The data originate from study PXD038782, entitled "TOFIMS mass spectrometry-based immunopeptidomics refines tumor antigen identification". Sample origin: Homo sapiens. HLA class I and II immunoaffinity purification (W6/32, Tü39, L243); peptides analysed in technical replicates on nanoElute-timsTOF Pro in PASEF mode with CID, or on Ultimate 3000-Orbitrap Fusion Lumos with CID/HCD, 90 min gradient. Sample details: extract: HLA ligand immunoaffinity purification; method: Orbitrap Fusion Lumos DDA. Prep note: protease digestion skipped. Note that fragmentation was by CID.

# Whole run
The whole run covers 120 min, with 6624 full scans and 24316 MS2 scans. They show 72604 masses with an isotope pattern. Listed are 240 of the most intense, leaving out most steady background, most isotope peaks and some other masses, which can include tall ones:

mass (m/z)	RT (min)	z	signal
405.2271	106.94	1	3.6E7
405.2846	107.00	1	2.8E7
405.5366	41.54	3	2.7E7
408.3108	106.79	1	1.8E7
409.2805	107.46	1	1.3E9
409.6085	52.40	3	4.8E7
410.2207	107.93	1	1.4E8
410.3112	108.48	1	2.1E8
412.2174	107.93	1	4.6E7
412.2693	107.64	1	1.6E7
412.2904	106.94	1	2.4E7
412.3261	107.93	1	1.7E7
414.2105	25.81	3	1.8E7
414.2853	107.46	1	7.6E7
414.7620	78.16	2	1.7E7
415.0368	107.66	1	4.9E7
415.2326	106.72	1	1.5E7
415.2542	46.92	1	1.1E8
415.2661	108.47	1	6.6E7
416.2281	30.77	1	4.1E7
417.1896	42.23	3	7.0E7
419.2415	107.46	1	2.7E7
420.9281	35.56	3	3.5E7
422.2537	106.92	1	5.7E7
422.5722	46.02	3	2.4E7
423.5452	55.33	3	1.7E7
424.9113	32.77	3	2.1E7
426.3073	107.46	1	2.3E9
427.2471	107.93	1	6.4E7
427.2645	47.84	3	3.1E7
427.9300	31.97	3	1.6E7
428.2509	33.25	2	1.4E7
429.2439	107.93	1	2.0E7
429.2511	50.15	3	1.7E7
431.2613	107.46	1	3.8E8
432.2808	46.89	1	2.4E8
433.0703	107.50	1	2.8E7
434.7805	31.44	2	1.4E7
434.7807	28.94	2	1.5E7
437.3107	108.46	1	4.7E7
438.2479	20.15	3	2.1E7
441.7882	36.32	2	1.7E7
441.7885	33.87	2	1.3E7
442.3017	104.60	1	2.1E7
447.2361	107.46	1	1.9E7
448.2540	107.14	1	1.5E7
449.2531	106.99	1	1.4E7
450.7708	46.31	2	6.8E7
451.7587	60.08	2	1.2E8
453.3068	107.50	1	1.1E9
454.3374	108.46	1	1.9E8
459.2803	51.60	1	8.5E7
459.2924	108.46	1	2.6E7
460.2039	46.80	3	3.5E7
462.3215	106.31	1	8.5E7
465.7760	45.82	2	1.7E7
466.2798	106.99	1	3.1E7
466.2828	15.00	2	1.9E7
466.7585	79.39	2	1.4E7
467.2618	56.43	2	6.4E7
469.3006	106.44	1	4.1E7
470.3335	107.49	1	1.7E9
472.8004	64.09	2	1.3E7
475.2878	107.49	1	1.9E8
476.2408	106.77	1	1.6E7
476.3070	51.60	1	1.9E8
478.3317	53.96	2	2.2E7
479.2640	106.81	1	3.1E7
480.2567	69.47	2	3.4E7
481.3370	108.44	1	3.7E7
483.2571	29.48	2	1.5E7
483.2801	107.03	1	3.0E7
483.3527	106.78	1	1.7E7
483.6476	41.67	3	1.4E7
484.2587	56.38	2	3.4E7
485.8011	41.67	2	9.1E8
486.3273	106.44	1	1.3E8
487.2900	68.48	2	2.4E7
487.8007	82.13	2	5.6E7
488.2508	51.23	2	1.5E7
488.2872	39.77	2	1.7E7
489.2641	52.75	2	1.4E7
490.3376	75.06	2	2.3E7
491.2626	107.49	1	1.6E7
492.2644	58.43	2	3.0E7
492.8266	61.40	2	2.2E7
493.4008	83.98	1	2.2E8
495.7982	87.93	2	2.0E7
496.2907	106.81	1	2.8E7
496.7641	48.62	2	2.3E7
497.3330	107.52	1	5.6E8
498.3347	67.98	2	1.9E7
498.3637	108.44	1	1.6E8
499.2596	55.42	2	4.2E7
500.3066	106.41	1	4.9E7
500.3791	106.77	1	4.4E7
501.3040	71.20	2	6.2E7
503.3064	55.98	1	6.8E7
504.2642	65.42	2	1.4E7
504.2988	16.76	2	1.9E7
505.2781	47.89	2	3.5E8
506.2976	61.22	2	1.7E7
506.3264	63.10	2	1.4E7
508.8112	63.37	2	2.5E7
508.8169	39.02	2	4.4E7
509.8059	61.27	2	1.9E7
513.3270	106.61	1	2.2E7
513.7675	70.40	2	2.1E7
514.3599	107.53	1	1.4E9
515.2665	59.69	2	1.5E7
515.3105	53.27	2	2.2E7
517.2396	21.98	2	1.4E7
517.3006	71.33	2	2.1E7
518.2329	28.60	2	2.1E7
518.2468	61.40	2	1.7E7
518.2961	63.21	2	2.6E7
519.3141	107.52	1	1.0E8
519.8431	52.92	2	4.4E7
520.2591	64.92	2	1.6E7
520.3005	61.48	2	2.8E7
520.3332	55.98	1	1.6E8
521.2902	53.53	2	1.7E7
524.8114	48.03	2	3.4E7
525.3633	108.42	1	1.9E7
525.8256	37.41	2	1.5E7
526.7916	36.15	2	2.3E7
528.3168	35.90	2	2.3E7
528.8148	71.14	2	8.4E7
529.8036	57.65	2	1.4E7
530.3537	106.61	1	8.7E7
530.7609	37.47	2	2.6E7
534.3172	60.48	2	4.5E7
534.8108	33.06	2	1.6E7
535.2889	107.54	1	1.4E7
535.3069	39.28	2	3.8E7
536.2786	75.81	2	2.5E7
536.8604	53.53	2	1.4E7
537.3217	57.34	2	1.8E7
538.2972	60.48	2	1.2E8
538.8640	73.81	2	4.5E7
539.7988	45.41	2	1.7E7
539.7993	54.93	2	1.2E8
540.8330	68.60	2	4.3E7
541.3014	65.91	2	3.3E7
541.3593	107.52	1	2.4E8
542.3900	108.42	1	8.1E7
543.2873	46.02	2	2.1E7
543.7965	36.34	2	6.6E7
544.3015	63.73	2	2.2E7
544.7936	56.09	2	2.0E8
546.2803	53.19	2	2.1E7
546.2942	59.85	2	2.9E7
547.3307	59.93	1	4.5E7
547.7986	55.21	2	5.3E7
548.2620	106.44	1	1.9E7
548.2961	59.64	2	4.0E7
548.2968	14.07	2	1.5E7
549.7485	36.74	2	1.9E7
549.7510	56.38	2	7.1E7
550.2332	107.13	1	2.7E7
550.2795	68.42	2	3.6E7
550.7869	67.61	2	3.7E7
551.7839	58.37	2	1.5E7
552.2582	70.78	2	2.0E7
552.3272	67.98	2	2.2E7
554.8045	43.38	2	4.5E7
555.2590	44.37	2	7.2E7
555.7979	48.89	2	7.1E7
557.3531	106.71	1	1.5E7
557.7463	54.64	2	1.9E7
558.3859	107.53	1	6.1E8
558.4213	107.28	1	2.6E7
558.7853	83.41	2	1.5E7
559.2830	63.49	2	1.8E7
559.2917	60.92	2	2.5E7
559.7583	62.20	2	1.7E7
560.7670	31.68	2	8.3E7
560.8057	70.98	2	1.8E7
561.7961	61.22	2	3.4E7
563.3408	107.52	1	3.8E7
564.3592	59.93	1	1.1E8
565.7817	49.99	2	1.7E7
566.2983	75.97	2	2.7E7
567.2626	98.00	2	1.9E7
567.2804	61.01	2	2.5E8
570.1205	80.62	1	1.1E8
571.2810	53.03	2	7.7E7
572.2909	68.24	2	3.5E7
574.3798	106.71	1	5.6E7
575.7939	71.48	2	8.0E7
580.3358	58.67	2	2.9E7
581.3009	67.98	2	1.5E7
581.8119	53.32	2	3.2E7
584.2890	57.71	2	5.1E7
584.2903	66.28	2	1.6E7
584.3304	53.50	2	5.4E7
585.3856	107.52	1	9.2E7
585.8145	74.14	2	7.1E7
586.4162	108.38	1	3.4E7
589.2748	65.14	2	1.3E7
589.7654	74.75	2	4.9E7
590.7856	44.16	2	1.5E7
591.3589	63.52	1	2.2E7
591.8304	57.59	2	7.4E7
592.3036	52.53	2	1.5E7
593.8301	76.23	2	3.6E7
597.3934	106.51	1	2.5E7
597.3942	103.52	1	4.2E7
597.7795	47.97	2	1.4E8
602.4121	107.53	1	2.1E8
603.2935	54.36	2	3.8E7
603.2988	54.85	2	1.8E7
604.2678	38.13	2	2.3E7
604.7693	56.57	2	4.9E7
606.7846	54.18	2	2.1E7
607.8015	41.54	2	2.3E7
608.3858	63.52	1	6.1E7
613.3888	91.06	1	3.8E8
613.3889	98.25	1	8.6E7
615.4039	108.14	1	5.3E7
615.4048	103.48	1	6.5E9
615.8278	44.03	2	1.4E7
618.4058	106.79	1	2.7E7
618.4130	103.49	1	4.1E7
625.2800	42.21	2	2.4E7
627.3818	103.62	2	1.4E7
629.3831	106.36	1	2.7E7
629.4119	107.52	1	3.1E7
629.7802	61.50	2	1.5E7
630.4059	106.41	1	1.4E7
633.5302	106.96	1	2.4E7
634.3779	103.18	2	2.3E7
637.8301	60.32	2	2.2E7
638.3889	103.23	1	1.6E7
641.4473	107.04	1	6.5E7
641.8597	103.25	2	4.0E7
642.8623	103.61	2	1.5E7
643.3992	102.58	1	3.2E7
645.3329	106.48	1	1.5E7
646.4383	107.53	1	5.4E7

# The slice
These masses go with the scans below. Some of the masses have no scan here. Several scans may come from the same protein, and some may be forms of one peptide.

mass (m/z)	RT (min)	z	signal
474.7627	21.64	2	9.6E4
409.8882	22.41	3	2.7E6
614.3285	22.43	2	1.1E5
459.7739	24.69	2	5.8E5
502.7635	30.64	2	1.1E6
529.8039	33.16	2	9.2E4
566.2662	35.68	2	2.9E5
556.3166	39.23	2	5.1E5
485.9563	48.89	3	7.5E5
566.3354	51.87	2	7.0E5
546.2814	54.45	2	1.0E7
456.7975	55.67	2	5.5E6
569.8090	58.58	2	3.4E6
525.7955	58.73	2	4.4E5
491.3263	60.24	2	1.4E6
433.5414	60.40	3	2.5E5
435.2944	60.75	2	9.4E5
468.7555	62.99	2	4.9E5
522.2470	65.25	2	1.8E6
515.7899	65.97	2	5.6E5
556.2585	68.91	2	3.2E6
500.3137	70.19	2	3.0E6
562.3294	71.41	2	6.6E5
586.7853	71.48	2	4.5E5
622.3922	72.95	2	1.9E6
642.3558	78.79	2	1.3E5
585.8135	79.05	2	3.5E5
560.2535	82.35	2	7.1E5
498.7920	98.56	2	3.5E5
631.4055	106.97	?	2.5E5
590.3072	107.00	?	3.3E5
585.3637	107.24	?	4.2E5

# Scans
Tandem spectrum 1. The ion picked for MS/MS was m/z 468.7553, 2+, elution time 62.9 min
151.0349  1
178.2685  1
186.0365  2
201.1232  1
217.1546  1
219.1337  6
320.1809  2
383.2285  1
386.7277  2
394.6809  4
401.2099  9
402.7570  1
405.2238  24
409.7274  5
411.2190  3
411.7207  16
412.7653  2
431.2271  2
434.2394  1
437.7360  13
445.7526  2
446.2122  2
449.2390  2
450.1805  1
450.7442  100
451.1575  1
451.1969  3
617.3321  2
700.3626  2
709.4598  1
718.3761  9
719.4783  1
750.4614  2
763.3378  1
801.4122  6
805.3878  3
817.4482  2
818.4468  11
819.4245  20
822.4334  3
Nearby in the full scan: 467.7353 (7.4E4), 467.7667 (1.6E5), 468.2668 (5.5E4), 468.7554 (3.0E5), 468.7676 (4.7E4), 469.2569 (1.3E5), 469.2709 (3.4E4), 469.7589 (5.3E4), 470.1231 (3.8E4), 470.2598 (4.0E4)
Candidates:
1. TPLASFTTV, 99%
From: Bromodomain-containing protein 8 (BRD8, Q9H0E9)
Marked peaks:
201.1232	y2-H2O
219.1337	y2
320.1809	y3
383.2285	b4
449.2390	y4-H2O
617.3321	b6
700.3626	b7-H2O
718.3761	b7
801.4122	b8-H2O
817.4482	y8-H2O
819.4245	b8

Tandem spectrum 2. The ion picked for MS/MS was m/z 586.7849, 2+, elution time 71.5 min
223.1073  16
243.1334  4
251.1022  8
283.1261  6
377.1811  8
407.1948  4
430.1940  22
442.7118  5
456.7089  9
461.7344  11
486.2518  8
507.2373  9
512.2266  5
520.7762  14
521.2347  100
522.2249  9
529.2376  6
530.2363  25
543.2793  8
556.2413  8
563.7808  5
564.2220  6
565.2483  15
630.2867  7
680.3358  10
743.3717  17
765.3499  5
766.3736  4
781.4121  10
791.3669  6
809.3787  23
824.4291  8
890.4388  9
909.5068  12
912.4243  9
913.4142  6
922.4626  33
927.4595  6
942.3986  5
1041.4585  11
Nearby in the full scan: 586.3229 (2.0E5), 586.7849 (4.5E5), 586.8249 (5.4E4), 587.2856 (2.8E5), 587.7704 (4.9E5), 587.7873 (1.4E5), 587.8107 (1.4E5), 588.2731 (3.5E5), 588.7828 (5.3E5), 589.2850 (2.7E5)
Candidates:
1. VYFENLM[+15.9949]QL, 75%
2. DLTWNLFTY, 10%
Different peptides fit this precursor.
From: Tyrosine-protein kinase CSK (CSK, P41240), if the peptide is right
Marked peaks (top candidate):
243.1334	y2-NH3
407.1948	y3
521.2347	b4-H2O
766.3736	b6
913.4142	b7
1041.4585	b8

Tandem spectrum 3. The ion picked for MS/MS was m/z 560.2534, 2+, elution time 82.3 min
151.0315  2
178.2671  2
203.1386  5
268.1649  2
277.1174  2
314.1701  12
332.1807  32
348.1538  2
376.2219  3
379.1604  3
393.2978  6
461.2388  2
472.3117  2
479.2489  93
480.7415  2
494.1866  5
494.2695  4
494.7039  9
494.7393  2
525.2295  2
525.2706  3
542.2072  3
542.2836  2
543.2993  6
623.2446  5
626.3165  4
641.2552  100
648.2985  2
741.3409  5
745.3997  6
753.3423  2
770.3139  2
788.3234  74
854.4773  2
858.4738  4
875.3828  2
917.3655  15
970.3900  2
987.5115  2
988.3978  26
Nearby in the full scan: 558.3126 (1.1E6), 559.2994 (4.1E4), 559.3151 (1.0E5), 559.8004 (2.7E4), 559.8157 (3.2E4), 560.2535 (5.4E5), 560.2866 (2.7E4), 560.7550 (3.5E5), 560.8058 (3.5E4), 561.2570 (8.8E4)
Candidates:
1. SYQDFFEAI, 99%
From: Cyclic AMP-dependent transcription factor ATF-6 alpha (ATF6, P18850)
Marked peaks:
203.1386	y2
277.1174	internal FE
314.1701	y3-H2O
332.1807	y3
348.1538	internal FEA
379.1604	b3
461.2388	y4-H2O
479.2489	y4
494.1866	b4
623.2446	b5-H2O
626.3165	y5
641.2552	b5
741.3409	y6
770.3139	b6-H2O
788.3234	b6
917.3655	b7
970.3900	b8-H2O
988.3978	b8

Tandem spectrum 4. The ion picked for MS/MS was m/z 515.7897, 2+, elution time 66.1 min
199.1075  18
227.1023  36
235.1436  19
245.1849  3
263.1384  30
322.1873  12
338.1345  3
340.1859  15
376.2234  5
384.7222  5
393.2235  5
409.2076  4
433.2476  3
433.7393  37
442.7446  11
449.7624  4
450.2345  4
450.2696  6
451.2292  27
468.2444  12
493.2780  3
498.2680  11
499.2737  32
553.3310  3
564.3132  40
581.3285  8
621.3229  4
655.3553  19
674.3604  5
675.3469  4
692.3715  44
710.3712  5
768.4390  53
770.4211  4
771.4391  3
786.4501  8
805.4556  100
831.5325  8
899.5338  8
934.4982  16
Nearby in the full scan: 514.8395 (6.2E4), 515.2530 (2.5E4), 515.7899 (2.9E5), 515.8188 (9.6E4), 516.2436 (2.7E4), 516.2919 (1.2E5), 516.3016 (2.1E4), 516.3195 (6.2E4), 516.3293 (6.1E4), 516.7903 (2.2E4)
Candidates:
1. VYIGVHVPF, 99%
From: Sodium bicarbonate cotransporter 3 (SLC4A7, Q9Y6M7)
Marked peaks:
235.1436	a2
263.1384	b2
376.2234	b3
384.7222	b7^2+
393.2235	internal GVHV
433.2476	b4
655.3553	y6
768.4390	b7

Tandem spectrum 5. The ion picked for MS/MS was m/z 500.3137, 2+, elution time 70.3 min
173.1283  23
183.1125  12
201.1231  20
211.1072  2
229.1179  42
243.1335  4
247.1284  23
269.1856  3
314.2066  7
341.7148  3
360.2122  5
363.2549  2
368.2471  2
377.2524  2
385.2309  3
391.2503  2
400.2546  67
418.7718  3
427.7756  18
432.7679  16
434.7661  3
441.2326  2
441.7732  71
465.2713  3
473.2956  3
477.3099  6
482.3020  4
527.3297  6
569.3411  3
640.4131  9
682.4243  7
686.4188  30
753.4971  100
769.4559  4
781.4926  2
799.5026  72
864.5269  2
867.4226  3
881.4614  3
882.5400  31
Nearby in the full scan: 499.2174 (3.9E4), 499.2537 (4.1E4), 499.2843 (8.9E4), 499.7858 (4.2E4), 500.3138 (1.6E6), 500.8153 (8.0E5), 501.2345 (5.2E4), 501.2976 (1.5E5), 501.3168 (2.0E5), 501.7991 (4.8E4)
Candidates:
1. SIIGRLLEV, 99%
From: Serine/threonine-protein phosphatase PP1-alpha catalytic subunit (PPP1CA, P62136)
Marked peaks:
173.1283	a2
183.1125	b2-H2O
201.1231	b2
229.1179	y2-H2O
243.1335	internal LE
247.1284	y2
314.2066	b3
360.2122	y3
368.2471	b7-H2O^2+
377.2524	b7^2+
391.2503	y7-H2O^2+
400.2546	y7^2+
432.7679	b8-H2O^2+
441.7732	b8^2+
473.2956	y4
527.3297	b5
640.4131	b6
686.4188	y6
753.4971	b7
781.4926	y7-H2O
799.5026	y7
864.5269	b8-H2O
882.5400	b8

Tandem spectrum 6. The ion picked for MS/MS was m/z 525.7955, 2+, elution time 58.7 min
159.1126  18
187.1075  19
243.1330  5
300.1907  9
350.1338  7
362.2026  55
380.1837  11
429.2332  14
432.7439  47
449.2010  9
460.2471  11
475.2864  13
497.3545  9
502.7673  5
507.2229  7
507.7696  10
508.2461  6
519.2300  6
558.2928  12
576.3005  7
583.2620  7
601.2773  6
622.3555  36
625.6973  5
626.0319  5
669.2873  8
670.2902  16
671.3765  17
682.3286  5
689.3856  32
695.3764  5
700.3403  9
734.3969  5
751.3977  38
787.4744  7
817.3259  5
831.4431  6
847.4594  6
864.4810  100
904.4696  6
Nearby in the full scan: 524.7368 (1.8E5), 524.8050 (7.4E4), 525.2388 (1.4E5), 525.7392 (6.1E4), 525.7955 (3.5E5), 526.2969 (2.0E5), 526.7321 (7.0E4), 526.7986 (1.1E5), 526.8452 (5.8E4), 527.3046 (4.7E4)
Candidates:
1. SVLEFLSQK, 99%
From: G patch domain-containing protein 1 (GPATCH1, Q9BRR8)
Marked peaks:
159.1126	a2
187.1075	b2
243.1330	internal LE
300.1907	b3
362.2026	y3
429.2332	b4
432.7439	y7^2+
475.2864	y4
558.2928	b5-H2O
576.3005	b5
622.3555	y5
671.3765	b6-H2O
689.3856	b6
751.3977	y6
847.4594	y7-NH3
864.4810	y7
904.4696	b8
Likely also present: DAYVGYM[+15.9949]TI/2 at m/z 524.74, with b3 350.1338, y3 380.1837, b4 449.2010, b6 669.2873

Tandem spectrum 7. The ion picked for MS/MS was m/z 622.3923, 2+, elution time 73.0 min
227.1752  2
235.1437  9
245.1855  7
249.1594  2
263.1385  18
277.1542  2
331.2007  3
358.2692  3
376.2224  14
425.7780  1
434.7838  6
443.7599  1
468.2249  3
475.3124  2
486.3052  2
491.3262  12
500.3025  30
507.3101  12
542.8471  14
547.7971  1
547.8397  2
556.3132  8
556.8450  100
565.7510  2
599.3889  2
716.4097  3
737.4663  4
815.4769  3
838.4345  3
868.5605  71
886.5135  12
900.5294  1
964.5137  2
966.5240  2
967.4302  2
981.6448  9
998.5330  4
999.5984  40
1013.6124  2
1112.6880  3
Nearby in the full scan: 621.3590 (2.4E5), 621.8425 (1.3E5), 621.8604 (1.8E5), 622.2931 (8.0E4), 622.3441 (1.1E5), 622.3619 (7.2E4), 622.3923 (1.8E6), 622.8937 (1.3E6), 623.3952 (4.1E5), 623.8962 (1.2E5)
Candidates:
1. VYIPSRVALIL, 99%
From: 1,4-alpha-glucan-branching enzyme (GBE1, Q04446)
Marked peaks:
227.1752	y2-H2O
235.1437	a2
245.1855	y2
249.1594	internal YI-CO
263.1385	b2
277.1542	internal YI
358.2692	y3
376.2224	b3
425.7780	y8-H2O^2+
434.7838	y8^2+
443.7599	b8^2+
491.3262	y9^2+
500.3025	b9^2+
547.8397	b10-H2O^2+
556.8450	b10^2+
716.4097	b6
815.4769	b7
868.5605	y8
886.5135	b8
981.6448	y9
999.5984	b9
1112.6880	b10

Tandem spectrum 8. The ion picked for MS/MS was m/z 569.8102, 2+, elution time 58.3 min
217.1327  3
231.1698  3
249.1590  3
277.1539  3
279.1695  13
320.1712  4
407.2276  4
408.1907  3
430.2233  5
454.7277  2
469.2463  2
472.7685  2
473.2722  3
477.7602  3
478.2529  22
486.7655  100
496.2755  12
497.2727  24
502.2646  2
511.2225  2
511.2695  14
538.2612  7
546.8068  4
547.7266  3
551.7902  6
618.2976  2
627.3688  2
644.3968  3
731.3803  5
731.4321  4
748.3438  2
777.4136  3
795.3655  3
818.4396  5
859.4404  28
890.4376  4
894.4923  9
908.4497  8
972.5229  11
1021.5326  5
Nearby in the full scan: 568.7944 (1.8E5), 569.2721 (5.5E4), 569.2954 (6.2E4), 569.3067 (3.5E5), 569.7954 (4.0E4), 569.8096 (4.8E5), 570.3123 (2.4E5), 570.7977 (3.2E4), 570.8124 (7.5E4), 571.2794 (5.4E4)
Candidates:
1. FPYSGDKILV, 99%
From: Versican core protein (VCAN, P13611)
Marked peaks:
217.1327	a2
231.1698	y2
408.1907	b3
454.7277	b8^2+
496.2755	y9^2+
502.2646	b9-H2O^2+
511.2695	b9^2+
627.3688	y6-NH3
644.3968	y6
731.4321	y7
795.3655	b7
890.4376	b8-H2O
894.4923	y8
908.4497	b8
1021.5326	b9
Likely also present: RYPSNLQLF/2 at m/z 569.31, with y2 279.1695, b2 320.1712, y3 407.2276, b5 618.2976, b6 731.3803, y7 818.4396, b7 859.4404, b8 972.5229

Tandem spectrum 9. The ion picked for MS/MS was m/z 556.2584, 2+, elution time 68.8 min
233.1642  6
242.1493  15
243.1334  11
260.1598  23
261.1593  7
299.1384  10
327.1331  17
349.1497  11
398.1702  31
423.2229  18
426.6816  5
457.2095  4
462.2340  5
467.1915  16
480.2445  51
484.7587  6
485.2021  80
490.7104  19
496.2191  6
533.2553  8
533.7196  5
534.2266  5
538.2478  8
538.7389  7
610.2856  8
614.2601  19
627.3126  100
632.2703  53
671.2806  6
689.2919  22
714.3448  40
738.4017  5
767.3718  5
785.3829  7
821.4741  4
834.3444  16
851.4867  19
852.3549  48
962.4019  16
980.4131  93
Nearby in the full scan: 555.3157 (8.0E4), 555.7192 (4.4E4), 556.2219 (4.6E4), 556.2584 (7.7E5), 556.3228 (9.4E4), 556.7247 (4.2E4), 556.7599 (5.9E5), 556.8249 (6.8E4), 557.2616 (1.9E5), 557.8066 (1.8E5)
Candidates:
1. YYASFGYQI, 99%
From: 1,4-alpha-glucan-branching enzyme (GBE1, Q04446)
Marked peaks:
242.1493	y2-H2O
243.1334	y2-NH3
260.1598	y2
299.1384	a2
327.1331	b2
349.1497	internal GYQ
398.1702	b3
423.2229	y3
457.2095	a4
462.2340	y4-H2O
467.1915	b4-H2O
480.2445	y4
485.2021	b4
496.2191	internal FGYQ
610.2856	y5-NH3
614.2601	b5-H2O
627.3126	y5
632.2703	b5
671.2806	b6-H2O
689.2919	b6
714.3448	y6
767.3718	y7-H2O
785.3829	y7
834.3444	b7-H2O
852.3549	b7
962.4019	b8-H2O
980.4131	b8

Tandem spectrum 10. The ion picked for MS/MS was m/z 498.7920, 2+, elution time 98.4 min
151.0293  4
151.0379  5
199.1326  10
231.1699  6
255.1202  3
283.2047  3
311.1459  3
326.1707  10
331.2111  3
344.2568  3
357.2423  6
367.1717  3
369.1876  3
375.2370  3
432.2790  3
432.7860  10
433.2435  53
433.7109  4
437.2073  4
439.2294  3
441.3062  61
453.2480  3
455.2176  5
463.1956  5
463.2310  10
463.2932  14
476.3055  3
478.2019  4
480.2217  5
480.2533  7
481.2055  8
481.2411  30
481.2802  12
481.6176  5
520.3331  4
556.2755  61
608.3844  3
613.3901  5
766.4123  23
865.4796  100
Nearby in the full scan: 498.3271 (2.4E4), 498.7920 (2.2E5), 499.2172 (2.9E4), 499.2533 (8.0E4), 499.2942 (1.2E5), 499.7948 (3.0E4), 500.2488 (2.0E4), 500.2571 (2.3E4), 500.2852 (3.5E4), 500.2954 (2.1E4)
Candidates:
1. DPFPVPLVI, 98%
From: Cytoplasmic dynein 2 light intermediate chain 1 (DYNC2LI1, Q8TCX1)
Marked peaks:
231.1699	y2
344.2568	y3
441.3062	y4
556.2755	b5
766.4123	b7
865.4796	b8

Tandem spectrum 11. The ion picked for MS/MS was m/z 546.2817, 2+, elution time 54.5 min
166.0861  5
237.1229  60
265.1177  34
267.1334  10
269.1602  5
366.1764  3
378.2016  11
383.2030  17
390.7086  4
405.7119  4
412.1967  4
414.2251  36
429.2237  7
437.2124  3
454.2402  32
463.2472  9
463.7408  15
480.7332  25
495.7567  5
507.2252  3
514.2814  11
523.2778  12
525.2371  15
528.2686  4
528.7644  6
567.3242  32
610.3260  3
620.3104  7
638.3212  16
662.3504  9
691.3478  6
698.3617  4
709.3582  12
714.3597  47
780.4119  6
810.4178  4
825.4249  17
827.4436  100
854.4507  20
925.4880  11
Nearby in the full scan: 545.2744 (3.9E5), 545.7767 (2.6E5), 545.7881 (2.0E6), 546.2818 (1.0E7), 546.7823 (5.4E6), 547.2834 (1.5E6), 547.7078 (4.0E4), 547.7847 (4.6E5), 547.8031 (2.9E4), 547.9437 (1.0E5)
Candidates:
1. TYLM[+15.9949]LANHL, 99%
From: 1,4-alpha-glucan-branching enzyme (GBE1, Q04446)
Marked peaks:
237.1229	a2
265.1177	b2
269.1602	y2
366.1764	y3-NH3
378.2016	b3
383.2030	y3
405.7119	y7-NH3^2+
414.2251	y7^2+
437.2124	y4-NH3
454.2402	y4
480.7332	b8^2+
495.7567	y8^2+
507.2252	b4-H2O
514.2814	p-CH4SO^2+
525.2371	b4
567.3242	y5
610.3260	a5
620.3104	b5-H2O
638.3212	b5
691.3478	b6-H2O
709.3582	b6
714.3597	y6
810.4178	y7-NH3
827.4436	y7

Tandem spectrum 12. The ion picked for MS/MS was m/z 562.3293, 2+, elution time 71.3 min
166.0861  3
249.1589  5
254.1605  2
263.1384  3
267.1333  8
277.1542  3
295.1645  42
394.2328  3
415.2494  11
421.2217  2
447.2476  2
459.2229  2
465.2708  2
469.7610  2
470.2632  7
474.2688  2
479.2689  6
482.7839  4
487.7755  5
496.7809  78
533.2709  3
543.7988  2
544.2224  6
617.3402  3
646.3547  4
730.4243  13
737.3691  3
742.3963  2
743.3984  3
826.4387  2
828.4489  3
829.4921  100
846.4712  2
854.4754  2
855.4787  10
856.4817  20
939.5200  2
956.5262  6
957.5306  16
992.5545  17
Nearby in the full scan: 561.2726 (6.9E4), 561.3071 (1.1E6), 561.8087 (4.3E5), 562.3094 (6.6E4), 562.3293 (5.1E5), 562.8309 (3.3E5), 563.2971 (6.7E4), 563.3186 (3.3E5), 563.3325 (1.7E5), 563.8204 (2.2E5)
Candidates:
1. RPYSLLVYI, 99%
From: 1,4-alpha-glucan-branching enzyme (GBE1, Q04446)
Marked peaks:
254.1605	b2
263.1384	internal VY
277.1542	y2-H2O
295.1645	y2
394.2328	y3
415.2494	b7^2+
487.7755	b8-H2O^2+
496.7809	b8^2+
617.3402	b5
730.4243	b6
829.4921	b7
992.5545	b8

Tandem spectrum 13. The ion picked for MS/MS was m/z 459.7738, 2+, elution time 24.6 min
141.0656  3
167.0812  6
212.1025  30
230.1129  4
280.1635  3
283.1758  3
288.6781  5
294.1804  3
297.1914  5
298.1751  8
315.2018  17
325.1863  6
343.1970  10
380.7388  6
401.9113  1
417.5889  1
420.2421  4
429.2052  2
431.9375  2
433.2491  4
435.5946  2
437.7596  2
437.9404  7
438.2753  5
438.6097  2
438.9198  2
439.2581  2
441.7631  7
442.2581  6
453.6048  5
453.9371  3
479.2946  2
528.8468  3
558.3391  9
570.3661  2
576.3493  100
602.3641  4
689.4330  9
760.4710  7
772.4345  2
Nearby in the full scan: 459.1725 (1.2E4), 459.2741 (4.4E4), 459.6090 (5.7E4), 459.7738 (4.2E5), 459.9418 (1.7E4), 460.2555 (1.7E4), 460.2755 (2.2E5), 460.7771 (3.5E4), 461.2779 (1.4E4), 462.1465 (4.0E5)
Candidates:
1. GTALPGKFK, 99%
From: 1,4-alpha-glucan-branching enzyme (GBE1, Q04446)
Marked peaks:
141.0656	b2-H2O
212.1025	b3-H2O
230.1129	b3
280.1635	y5-NH3^2+
283.1758	internal PGK
288.6781	y5^2+
294.1804	y2
315.2018	a4
325.1863	b4-H2O
343.1970	b4
380.7388	y7^2+
479.2946	y4
576.3493	y5
689.4330	y6
760.4710	y7
772.4345	b8

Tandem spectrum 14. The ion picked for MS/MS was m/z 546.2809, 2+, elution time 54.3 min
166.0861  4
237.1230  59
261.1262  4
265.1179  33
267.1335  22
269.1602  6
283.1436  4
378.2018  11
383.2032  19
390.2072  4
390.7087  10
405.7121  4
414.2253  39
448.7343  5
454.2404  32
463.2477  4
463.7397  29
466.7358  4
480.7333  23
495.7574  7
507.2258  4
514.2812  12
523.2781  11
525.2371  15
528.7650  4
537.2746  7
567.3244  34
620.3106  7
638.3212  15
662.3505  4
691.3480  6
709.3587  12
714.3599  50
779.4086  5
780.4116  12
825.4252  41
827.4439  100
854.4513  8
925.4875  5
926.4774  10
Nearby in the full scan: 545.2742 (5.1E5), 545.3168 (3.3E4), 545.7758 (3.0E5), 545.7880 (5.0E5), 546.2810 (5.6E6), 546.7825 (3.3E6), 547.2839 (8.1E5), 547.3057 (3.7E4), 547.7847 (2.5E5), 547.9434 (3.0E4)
Same precursor as scan 11 and at about the same time. The peaks in common include that scan's y2, y3, y4, y5, y6, y7, y7^2+ and y8^2+.
Candidates:
1. TYLM[+15.9949]LANHL, 99%
From: 1,4-alpha-glucan-branching enzyme (GBE1, Q04446)
Marked peaks:
237.1230	a2
261.1262	internal LM[+15.9949]
265.1179	b2
269.1602	y2
378.2018	b3
383.2032	y3
405.7121	y7-NH3^2+
414.2253	y7^2+
454.2404	y4
480.7333	b8^2+
495.7574	y8^2+
507.2258	b4-H2O
514.2812	p-CH4SO^2+
525.2371	b4
537.2746	p-H2O^2+
567.3244	y5
620.3106	b5-H2O
638.3212	b5
691.3480	b6-H2O
709.3587	b6
714.3599	y6
827.4439	y7

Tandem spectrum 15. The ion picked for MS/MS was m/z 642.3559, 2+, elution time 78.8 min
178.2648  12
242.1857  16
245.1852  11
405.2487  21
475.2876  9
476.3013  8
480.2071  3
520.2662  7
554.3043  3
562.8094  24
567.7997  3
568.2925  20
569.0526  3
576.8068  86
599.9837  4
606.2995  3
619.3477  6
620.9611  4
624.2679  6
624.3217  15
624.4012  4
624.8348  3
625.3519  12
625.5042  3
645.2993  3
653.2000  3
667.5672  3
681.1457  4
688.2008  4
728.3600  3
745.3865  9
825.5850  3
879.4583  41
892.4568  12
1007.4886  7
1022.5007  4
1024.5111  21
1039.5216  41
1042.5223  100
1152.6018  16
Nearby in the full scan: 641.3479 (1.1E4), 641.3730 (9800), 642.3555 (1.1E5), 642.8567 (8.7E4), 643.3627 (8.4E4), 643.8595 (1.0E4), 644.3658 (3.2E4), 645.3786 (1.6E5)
Candidates:
1. IKYPENFFLL, 99%
From: Serine/threonine-protein phosphatase PP1-alpha catalytic subunit (PPP1CA, P62136) (or a close relative)
Marked peaks:
242.1857	b2
245.1852	y2
405.2487	b3
520.2662	b8^2+
567.7997	b9-H2O^2+
568.2925	b9-NH3^2+
576.8068	b9^2+
728.3600	b6-NH3
745.3865	b6
879.4583	y7
892.4568	b7
1022.5007	b8-NH3
1024.5111	y8-H2O
1039.5216	b8
1042.5223	y8
1152.6018	b9

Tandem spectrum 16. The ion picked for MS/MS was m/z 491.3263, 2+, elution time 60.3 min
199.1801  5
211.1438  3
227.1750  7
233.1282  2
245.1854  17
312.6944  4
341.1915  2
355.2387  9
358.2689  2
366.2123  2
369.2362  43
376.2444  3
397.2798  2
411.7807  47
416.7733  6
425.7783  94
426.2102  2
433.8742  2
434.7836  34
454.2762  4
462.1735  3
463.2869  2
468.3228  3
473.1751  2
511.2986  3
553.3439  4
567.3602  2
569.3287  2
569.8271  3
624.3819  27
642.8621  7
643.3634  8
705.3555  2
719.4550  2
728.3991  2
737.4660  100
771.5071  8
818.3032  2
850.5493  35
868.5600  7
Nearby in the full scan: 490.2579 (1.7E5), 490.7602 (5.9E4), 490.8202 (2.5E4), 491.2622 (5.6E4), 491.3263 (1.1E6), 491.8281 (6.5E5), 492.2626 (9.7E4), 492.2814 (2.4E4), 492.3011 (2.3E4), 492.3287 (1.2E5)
Relative to scan 7, this peptide measures about 262.13 Da lighter. The peaks in common include scan 7's y2, y3, y8 and y8^2+. Shifted by that mass, divided by the ion's charge: scan 7's b6 to 454.2762 (b4 here), b7 to 553.3439 (b5 here), b8 to 624.3819 (b6 here), b8^2+ to 312.6944 (b6^2+ here), b9 to 737.4660 (b7 here).
Candidates:
1. IPSRVALIL, 80%
2. LPSRLGLLL, 15%
Different peptides fit this precursor.
From: 1,4-alpha-glucan-branching enzyme (GBE1, Q04446), if the peptide is right
Marked peaks (top candidate):
211.1438	b2
227.1750	y2-H2O
245.1854	y2
312.6944	b6^2+
341.1915	internal PSR
358.2689	y3
369.2362	b7^2+
397.2798	internal VALI
416.7733	b8-H2O^2+
425.7783	b8^2+
434.7836	y8^2+
454.2762	b4
511.2986	internal PSRVA
553.3439	b5
624.3819	b6
719.4550	b7-H2O
737.4660	b7
771.5071	y7
850.5493	b8
868.5600	y8

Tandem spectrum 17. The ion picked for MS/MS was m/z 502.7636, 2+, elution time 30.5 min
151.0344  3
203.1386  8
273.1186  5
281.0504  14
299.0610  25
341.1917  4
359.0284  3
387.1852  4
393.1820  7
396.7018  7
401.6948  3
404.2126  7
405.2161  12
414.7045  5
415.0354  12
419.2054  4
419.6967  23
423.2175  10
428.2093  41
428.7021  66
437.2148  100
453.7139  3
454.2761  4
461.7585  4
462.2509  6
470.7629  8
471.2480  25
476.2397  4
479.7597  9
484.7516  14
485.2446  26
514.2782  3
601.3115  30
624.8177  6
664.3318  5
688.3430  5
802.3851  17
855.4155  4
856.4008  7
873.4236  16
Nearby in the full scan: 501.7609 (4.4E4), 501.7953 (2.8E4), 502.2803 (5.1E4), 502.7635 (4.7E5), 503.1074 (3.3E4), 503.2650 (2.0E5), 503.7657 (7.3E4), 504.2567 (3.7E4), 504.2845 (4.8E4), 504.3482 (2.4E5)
Candidates:
1. SPRLM[+15.9949]SNAL, 99%
From: Mitochondrial carrier homolog 1 (MTCH1, Q9NZJ7)
Marked peaks:
203.1386	y2
273.1186	internal SNA
341.1917	b3
387.1852	y4-NH3
393.1820	b7-NH3^2+
401.6948	b7^2+
404.2126	y4
428.2093	b8-H2O^2+
428.7021	b8-NH3^2+
437.2148	b8^2+
454.2761	b4
470.7629	p-CH4SO^2+
514.2782	internal PRLM[+15.9949]
601.3115	b5
664.3318	y6
688.3430	b6
802.3851	b7
855.4155	b8-H2O
856.4008	b8-NH3
873.4236	b8

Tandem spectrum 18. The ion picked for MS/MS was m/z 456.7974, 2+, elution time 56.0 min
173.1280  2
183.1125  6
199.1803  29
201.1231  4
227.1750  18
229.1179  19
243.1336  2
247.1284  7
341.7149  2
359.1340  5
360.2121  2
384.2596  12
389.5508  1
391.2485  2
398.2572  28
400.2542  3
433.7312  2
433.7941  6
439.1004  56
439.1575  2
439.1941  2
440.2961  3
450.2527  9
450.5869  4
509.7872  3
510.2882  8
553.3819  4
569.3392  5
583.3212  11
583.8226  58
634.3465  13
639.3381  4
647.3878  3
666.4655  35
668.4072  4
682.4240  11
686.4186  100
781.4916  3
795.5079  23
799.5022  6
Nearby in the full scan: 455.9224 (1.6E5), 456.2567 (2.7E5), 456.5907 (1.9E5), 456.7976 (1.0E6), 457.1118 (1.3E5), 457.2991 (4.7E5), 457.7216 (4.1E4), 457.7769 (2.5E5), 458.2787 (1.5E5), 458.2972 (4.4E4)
Relative to scan 5, the neutral mass is about 87.03 Da lighter. The peaks in common include scan 5's y2, y3, y6, y7 and y7^2+. Shifted by that mass: that scan's b3 to 227.1750 (b2 here), b5 to 440.2961 (b4 here), b6 to 553.3819 (b5 here), b7 to 666.4655 (b6 here), b8 to 795.5079 (b7 here).
Candidates:
1. IIGRLLEV, 99%
From: Serine/threonine-protein phosphatase PP1-alpha catalytic subunit (PPP1CA, P62136)
Marked peaks:
199.1803	a2
227.1750	b2
229.1179	y2-H2O
243.1336	internal LE
247.1284	y2
360.2121	y3
391.2485	y7-H2O^2+
398.2572	b7^2+
400.2542	y7^2+
440.2961	b4
553.3819	b5
666.4655	b6
668.4072	y6-H2O
686.4186	y6
781.4916	y7-H2O
795.5079	b7
799.5022	y7

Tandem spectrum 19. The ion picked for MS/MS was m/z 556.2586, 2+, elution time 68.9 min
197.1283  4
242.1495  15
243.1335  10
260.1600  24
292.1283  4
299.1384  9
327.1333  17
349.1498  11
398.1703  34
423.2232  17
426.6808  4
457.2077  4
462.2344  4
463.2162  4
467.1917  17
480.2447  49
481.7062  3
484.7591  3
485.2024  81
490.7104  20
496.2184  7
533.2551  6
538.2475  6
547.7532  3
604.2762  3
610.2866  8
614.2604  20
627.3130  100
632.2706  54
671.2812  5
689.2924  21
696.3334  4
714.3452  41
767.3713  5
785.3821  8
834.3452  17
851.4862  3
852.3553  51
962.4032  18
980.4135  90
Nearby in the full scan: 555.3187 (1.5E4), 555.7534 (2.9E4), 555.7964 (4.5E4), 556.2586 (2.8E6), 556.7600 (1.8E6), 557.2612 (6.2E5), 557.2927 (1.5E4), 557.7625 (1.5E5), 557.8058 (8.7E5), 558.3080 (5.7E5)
Same precursor as scan 9 and at about the same time. The peaks in common include scan 9's b7, b8, y2, y3, y4, y5, y6 and y7.
Candidates:
1. YYASFGYQI, 99%
From: 1,4-alpha-glucan-branching enzyme (GBE1, Q04446)
Marked peaks:
242.1495	y2-H2O
243.1335	y2-NH3
260.1600	y2
292.1283	internal YQ
299.1384	a2
327.1333	b2
349.1498	internal GYQ
398.1703	b3
423.2232	y3
457.2077	a4
462.2344	y4-H2O
463.2162	y4-NH3
467.1917	b4-H2O
480.2447	y4
485.2024	b4
496.2184	internal FGYQ
604.2762	a5
610.2866	y5-NH3
614.2604	b5-H2O
627.3130	y5
632.2706	b5
671.2812	b6-H2O
689.2924	b6
696.3334	y6-H2O
714.3452	y6
767.3713	y7-H2O
785.3821	y7
834.3452	b7-H2O
852.3553	b7
962.4032	b8-H2O
980.4135	b8

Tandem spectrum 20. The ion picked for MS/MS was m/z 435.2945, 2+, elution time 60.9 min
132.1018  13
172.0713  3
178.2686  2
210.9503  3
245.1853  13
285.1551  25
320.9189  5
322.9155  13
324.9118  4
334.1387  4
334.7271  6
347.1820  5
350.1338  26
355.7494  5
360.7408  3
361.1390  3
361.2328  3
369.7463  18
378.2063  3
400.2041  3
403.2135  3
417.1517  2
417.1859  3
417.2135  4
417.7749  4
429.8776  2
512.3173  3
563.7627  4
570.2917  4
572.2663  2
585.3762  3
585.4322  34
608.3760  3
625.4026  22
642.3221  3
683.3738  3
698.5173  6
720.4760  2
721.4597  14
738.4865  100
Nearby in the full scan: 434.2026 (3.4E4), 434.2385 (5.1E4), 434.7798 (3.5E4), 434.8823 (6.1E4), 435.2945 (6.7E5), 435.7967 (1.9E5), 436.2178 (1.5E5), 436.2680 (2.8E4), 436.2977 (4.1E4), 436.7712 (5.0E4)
Candidates:
1. NGIKVLLI, 95%
From: Insulin-degrading enzyme (IDE, P14735)
Marked peaks:
132.1018	y1
172.0713	b2
245.1853	y2
285.1551	b3
360.7408	b7-H2O^2+
361.2328	b7-NH3^2+
369.7463	b7^2+
512.3173	b5
585.4322	y5
608.3760	b6-NH3
625.4026	b6
698.5173	y6
720.4760	b7-H2O
721.4597	b7-NH3
738.4865	b7

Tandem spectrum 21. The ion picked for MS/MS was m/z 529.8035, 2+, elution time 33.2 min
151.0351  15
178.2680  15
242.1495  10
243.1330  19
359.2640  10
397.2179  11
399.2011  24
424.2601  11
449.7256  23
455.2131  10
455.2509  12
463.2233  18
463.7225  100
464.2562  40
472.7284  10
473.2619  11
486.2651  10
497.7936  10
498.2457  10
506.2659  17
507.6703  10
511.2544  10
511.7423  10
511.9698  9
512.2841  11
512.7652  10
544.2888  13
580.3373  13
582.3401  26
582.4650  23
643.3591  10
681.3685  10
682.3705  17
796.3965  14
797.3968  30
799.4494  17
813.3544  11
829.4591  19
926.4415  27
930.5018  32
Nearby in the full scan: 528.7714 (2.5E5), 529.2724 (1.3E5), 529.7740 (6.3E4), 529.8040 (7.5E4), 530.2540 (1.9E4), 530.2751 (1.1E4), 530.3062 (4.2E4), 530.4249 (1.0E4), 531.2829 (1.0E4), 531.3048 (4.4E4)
Candidates:
1. KTSVVFHQL, 99%
From: DNA-directed RNA polymerase I subunit RPA12 (POLR1H, Q9P1U0)
Marked peaks:
242.1495	y2-H2O
243.1330	y2-NH3
397.2179	y3
455.2509	b8-H2O^2+
464.2562	b8^2+
544.2888	y4
643.3591	y5
799.4494	b7
829.4591	y7
930.5018	y8

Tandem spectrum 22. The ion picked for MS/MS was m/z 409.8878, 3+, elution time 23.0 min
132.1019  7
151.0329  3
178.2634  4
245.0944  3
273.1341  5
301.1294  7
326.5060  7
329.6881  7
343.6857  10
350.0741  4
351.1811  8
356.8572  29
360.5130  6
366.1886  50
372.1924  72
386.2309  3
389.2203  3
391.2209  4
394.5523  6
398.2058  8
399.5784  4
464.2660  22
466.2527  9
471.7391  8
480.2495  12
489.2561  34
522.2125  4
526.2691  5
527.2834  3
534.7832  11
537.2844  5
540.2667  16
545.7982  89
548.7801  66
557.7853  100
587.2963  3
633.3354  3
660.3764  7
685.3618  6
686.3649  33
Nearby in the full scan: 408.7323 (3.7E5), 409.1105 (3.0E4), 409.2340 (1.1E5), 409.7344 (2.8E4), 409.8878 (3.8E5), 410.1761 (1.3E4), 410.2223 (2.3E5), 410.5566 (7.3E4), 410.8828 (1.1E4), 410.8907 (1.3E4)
Candidates:
1. HYARRQFHL, 99%
From: 1,4-alpha-glucan-branching enzyme (GBE1, Q04446)
Marked peaks:
132.1019	y1
273.1341	a2
301.1294	b2
398.2058	b6-NH3^2+
464.2660	y7^2+
471.7391	b7-NH3^2+
480.2495	b7^2+
537.2844	y8-NH3^2+
540.2667	b8-NH3^2+
545.7982	y8^2+
548.7801	b8^2+

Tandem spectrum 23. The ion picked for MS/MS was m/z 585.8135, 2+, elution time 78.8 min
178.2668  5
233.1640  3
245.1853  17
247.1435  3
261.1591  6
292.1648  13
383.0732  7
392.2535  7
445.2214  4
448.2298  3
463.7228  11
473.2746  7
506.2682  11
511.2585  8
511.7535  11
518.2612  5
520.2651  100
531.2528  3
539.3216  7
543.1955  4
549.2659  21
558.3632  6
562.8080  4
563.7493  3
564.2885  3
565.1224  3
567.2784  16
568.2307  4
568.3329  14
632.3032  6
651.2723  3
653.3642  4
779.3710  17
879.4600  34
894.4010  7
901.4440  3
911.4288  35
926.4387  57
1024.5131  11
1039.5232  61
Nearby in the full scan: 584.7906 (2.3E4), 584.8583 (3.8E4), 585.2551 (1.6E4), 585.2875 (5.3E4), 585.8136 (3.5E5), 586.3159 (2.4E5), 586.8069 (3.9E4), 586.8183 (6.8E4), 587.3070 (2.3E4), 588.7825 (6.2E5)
Relative to scan 15, this peptide measures about 113.08 Da lighter. Recurring here: scan 15's y2 and y7. Shifted by that mass, divided by the ion's charge: scan 15's b3 to 292.1648 (b2 here), b6 to 632.3032 (b5 here), b7 to 779.3710 (b6 here), b8 to 926.4387 (b7 here), b8^2+ to 463.7228 (b7^2+ here).
Candidates:
1. KYPENFFLL, 99%
From: Serine/threonine-protein phosphatase PP1-alpha catalytic subunit (PPP1CA, P62136) (or a close relative)
Marked peaks:
233.1640	internal FL-CO
245.1853	y2
261.1591	internal FL
292.1648	b2
392.2535	y3
463.7228	b7^2+
511.2585	b8-H2O^2+
511.7535	b8-NH3^2+
518.2612	b4
520.2651	b8^2+
539.3216	y4
632.3032	b5
653.3642	y5
779.3710	b6
879.4600	y7
926.4387	b7
1024.5131	y8-H2O
1039.5232	b8

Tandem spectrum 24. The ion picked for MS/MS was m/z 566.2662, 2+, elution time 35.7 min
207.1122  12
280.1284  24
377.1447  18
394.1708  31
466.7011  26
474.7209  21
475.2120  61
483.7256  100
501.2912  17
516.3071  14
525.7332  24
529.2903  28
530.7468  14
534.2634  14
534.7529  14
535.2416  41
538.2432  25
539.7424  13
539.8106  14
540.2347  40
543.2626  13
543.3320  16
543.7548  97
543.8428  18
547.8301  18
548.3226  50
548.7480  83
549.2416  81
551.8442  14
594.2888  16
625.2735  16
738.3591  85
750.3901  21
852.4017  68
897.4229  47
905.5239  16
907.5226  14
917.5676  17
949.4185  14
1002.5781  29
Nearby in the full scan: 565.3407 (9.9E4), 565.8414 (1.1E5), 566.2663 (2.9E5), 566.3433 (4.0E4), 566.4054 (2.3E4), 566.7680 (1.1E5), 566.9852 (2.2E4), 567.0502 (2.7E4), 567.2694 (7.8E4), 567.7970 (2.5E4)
Candidates:
1. AYM[+15.9949]RSLNNF, 99%
From: Insulin-degrading enzyme (IDE, P14735)
Marked peaks:
207.1122	a2
280.1284	y2
377.1447	y3-NH3
394.1708	y3
474.7209	b8-H2O^2+
475.2120	b8-NH3^2+
483.7256	b8^2+
530.7468	y8^2+
534.2634	p-CH4SO^2+
538.2432	b4
594.2888	y5
625.2735	b5
738.3591	b6
750.3901	y6
852.4017	b7
897.4229	y7
949.4185	b8-NH3

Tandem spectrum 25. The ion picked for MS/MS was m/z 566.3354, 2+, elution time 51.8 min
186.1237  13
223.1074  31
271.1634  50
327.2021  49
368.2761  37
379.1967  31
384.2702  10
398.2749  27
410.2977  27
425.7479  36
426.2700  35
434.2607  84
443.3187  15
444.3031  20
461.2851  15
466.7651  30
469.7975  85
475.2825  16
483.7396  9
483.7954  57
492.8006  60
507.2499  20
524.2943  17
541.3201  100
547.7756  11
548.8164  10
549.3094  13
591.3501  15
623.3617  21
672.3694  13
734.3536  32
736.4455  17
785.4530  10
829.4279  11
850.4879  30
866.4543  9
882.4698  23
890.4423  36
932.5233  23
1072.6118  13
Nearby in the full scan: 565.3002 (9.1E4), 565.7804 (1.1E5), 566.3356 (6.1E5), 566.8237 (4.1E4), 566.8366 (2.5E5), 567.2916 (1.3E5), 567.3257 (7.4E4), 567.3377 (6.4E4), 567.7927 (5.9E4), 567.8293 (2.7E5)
Candidates:
1. RIRDVINVF, 95%
From: Cyclin-L1 (CCNL1, Q9UK58) (or a close relative)
Marked peaks:
271.1634	b4^2+
327.2021	internal VIN
379.1967	y3
425.7479	b7-NH3^2+
426.2700	internal VINV
434.2607	b7^2+
475.2825	b8-NH3^2+
483.7954	b8^2+
524.2943	b4-NH3
541.3201	b4
591.3501	y5
623.3617	b5-NH3
736.4455	b6-NH3
850.4879	b7-NH3

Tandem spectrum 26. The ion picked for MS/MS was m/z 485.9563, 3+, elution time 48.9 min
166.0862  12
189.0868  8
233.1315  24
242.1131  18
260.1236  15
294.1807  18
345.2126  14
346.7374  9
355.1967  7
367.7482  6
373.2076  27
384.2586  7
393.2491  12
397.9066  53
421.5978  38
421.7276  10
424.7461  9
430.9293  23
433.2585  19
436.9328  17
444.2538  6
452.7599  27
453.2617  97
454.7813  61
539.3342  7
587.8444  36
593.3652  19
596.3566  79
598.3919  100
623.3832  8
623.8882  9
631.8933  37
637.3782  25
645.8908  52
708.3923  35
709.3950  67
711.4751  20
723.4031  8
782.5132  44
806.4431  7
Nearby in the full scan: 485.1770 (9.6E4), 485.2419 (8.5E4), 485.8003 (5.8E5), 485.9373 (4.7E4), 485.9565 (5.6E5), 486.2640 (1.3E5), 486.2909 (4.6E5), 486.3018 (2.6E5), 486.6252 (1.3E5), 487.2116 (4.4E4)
Against scan 25, this peptide measures about 324.19 Da heavier. Shifted by that mass, divided by the ion's charge: scan 25's b4^2+ to 433.2585 (b7^2+ here), b7^2+ to 596.3566 (b10^2+ here), b8^2+ to 645.8908 (b11^2+ here).
Candidates:
1. APRRIRDVINVF, 90%
From: Cyclin-L1 (CCNL1, Q9UK58) (or a close relative)
Marked peaks:
166.0862	y1
424.7461	b7-NH3^2+
433.2585	b7^2+
539.3342	b9^2+
587.8444	b10-NH3^2+
596.3566	b10^2+
637.3782	b11-NH3^2+
645.8908	b11^2+
Likely also present: TSALPIIQK/2 at m/z 485.80, with b2 189.0868, b3 260.1236, b4 373.2076, y5 598.3919, y6 711.4751, y7 782.5132

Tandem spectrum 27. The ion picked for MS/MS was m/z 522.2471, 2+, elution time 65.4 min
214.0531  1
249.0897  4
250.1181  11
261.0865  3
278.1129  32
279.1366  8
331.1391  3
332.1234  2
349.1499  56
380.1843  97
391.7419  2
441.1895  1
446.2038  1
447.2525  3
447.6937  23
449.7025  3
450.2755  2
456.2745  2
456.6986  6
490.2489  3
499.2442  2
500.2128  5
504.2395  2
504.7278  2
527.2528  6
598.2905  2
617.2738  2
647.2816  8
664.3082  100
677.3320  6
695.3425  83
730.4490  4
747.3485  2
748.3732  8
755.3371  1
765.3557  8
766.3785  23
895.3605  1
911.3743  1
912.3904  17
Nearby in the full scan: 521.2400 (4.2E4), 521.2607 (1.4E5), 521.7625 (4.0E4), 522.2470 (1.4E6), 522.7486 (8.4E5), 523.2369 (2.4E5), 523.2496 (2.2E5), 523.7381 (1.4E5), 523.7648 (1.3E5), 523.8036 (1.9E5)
Candidates:
1. NYAPAFTM[+15.9949]L, 99%
From: Superkiller complex protein 3 (SKIC3, Q6PGP7)
Marked peaks:
249.0897	internal TM[+15.9949]
250.1181	a2
261.0865	b2-NH3
278.1129	b2
279.1366	y2
331.1391	b3-H2O
332.1234	b3-NH3
349.1499	b3
380.1843	y3
446.2038	b4
490.2489	p-CH4SO^2+
500.2128	b5-NH3
527.2528	y4
598.2905	y5
647.2816	b6-NH3
664.3082	b6
677.3320	y6-H2O
695.3425	y6
747.3485	b7-H2O
748.3732	y7-H2O
765.3557	b7
766.3785	y7
895.3605	b8-NH3
912.3904	b8

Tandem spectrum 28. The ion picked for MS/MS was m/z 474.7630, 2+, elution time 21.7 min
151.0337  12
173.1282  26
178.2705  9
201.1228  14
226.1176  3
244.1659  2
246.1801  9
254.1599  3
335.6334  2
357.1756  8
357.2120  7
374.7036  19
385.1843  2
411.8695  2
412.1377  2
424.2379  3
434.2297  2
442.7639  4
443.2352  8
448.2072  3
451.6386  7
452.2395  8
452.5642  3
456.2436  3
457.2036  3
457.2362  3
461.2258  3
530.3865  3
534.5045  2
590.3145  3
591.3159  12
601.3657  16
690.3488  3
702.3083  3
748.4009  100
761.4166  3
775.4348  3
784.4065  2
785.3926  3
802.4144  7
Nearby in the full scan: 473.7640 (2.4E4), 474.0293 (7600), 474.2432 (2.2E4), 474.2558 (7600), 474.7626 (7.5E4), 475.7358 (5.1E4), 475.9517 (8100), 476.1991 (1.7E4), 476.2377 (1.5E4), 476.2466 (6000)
Candidates: not identified

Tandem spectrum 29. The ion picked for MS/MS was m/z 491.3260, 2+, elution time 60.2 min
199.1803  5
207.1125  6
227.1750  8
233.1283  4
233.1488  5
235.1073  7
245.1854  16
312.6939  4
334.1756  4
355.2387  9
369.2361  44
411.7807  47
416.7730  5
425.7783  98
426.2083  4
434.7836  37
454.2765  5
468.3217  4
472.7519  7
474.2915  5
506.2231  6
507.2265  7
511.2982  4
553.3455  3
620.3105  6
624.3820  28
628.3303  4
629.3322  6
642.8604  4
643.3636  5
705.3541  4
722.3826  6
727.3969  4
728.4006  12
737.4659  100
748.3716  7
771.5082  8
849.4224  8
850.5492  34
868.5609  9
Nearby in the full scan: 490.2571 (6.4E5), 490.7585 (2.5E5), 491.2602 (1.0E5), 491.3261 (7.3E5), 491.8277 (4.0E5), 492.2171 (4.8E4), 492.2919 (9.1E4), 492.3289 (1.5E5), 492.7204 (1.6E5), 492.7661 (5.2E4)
Against scan 7, this peptide measures about 262.13 Da lighter. The peaks in common include that scan's y2, y8 and y8^2+. Shifted by that mass, divided by the ion's charge: that scan's b6 to 454.2765 (b4 here), b7 to 553.3455 (b5 here), b8 to 624.3820 (b6 here), b8^2+ to 312.6939 (b6^2+ here), b9 to 737.4659 (b7 here).
Candidates:
1. IPSRVALIL, 98%
From: 1,4-alpha-glucan-branching enzyme (GBE1, Q04446)
Marked peaks:
227.1750	y2-H2O
245.1854	y2
312.6939	b6^2+
369.2361	b7^2+
416.7730	b8-H2O^2+
425.7783	b8^2+
434.7836	y8^2+
454.2765	b4
511.2982	internal PSRVA
553.3455	b5
624.3820	b6
737.4659	b7
771.5082	y7
850.5492	b8
868.5609	y8

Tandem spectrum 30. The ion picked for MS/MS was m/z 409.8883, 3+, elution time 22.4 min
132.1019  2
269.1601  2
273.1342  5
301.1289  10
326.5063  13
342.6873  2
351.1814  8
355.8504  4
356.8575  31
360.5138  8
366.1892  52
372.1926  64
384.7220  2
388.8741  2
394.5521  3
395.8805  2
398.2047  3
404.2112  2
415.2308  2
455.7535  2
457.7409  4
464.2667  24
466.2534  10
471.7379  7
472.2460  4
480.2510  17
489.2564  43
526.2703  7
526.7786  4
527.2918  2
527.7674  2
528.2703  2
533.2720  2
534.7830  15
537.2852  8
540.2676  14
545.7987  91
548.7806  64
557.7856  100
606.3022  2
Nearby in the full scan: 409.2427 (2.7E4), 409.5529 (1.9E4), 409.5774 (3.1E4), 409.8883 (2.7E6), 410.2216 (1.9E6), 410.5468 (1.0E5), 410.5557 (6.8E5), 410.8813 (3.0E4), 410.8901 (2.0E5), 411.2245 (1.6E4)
The same precursor as scan 22. Recurring here: scan 22's b2, b7^2+, b8^2+, y1, y7^2+ and y8^2+.
Candidates:
1. HYARRQFHL, 99%
From: 1,4-alpha-glucan-branching enzyme (GBE1, Q04446)
Marked peaks:
132.1019	y1
269.1601	y2
273.1342	a2
301.1289	b2
342.6873	b5^2+
398.2047	b6-NH3^2+
404.2112	p-NH3^3+
455.7535	y7-NH3^2+
464.2667	y7^2+
471.7379	b7-NH3^2+
480.2510	b7^2+
528.2703	b4
537.2852	y8-NH3^2+
540.2676	b8-NH3^2+
545.7987	y8^2+
548.7806	b8^2+

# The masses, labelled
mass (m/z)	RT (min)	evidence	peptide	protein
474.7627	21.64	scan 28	no label	-
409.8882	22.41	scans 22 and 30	HYARRQFHL	GBE1
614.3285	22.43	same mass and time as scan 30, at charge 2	HYARRQFHL	GBE1
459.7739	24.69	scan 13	GTALPGKFK	GBE1
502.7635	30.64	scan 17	SPRLM[+15.9949]SNAL	MTCH1
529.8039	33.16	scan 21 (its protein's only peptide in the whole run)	KTSVVFHQL	POLR1H (rests on one peptide)
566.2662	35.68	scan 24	AYM[+15.9949]RSLNNF	IDE
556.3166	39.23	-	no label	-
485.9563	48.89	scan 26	APRRIRDVINVF	CCNL1 (or a close relative)
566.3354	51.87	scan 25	RIRDVINVF	CCNL1 (or a close relative)
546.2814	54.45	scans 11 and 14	TYLM[+15.9949]LANHL	GBE1
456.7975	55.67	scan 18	IIGRLLEV	PPP1CA
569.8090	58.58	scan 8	FPYSGDKILV	VCAN
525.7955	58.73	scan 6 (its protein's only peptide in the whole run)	SVLEFLSQK	GPATCH1 (rests on one peptide)
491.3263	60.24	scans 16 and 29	IPSRVALIL	GBE1
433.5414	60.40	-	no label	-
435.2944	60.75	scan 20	NGIKVLLI	IDE
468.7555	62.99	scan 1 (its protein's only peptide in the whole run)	TPLASFTTV	BRD8 (rests on one peptide)
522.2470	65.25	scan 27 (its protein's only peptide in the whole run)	NYAPAFTM[+15.9949]L	SKIC3 (rests on one peptide)
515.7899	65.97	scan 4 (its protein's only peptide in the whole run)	VYIGVHVPF	SLC4A7 (rests on one peptide)
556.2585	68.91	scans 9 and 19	YYASFGYQI	GBE1
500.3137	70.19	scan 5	SIIGRLLEV	PPP1CA
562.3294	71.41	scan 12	RPYSLLVYI	GBE1
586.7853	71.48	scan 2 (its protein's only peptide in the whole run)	VYFENLM[+15.9949]QL (uncertain)	CSK, if the peptide is right (rests on one peptide)
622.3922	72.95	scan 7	VYIPSRVALIL	GBE1
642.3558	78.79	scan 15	IKYPENFFLL	PPP1CA (or a close relative)
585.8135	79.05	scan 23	KYPENFFLL	PPP1CA (or a close relative)
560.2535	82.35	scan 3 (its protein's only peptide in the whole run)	SYQDFFEAI	ATF6 (rests on one peptide)
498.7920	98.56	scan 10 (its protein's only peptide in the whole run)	DPFPVPLVI	DYNC2LI1 (rests on one peptide)
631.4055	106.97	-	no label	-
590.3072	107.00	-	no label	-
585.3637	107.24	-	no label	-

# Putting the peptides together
- Scans 5, 15, 18 and 23: 4 peptides of Serine/threonine-protein phosphatase PP1-alpha catalytic subunit (PPP1CA, P62136). These scans cover residues 11-19 and 112-121 of its 330 residues. 2 of the peptides could also come from a close relative.
- Scans 7, 9, 11, 12, 13, 14, 19, 22, 29 and 30: 7 peptides of 1,4-alpha-glucan-branching enzyme (GBE1, Q04446). These scans cover residues 245-253, 391-399, 561-569, 639-647 and 679-695 of its 702 residues. Scan 16 may belong here too.
- Scans 20 and 24: 2 peptides of Insulin-degrading enzyme (IDE, P14735). These scans cover residues 71-78 and 665-673 of its 1019 residues.
- Scans 25 and 26: 2 peptides of Cyclin-L1 (CCNL1, Q9UK58). These scans cover residues 142-153 of its 526 residues. Each could also come from a close relative.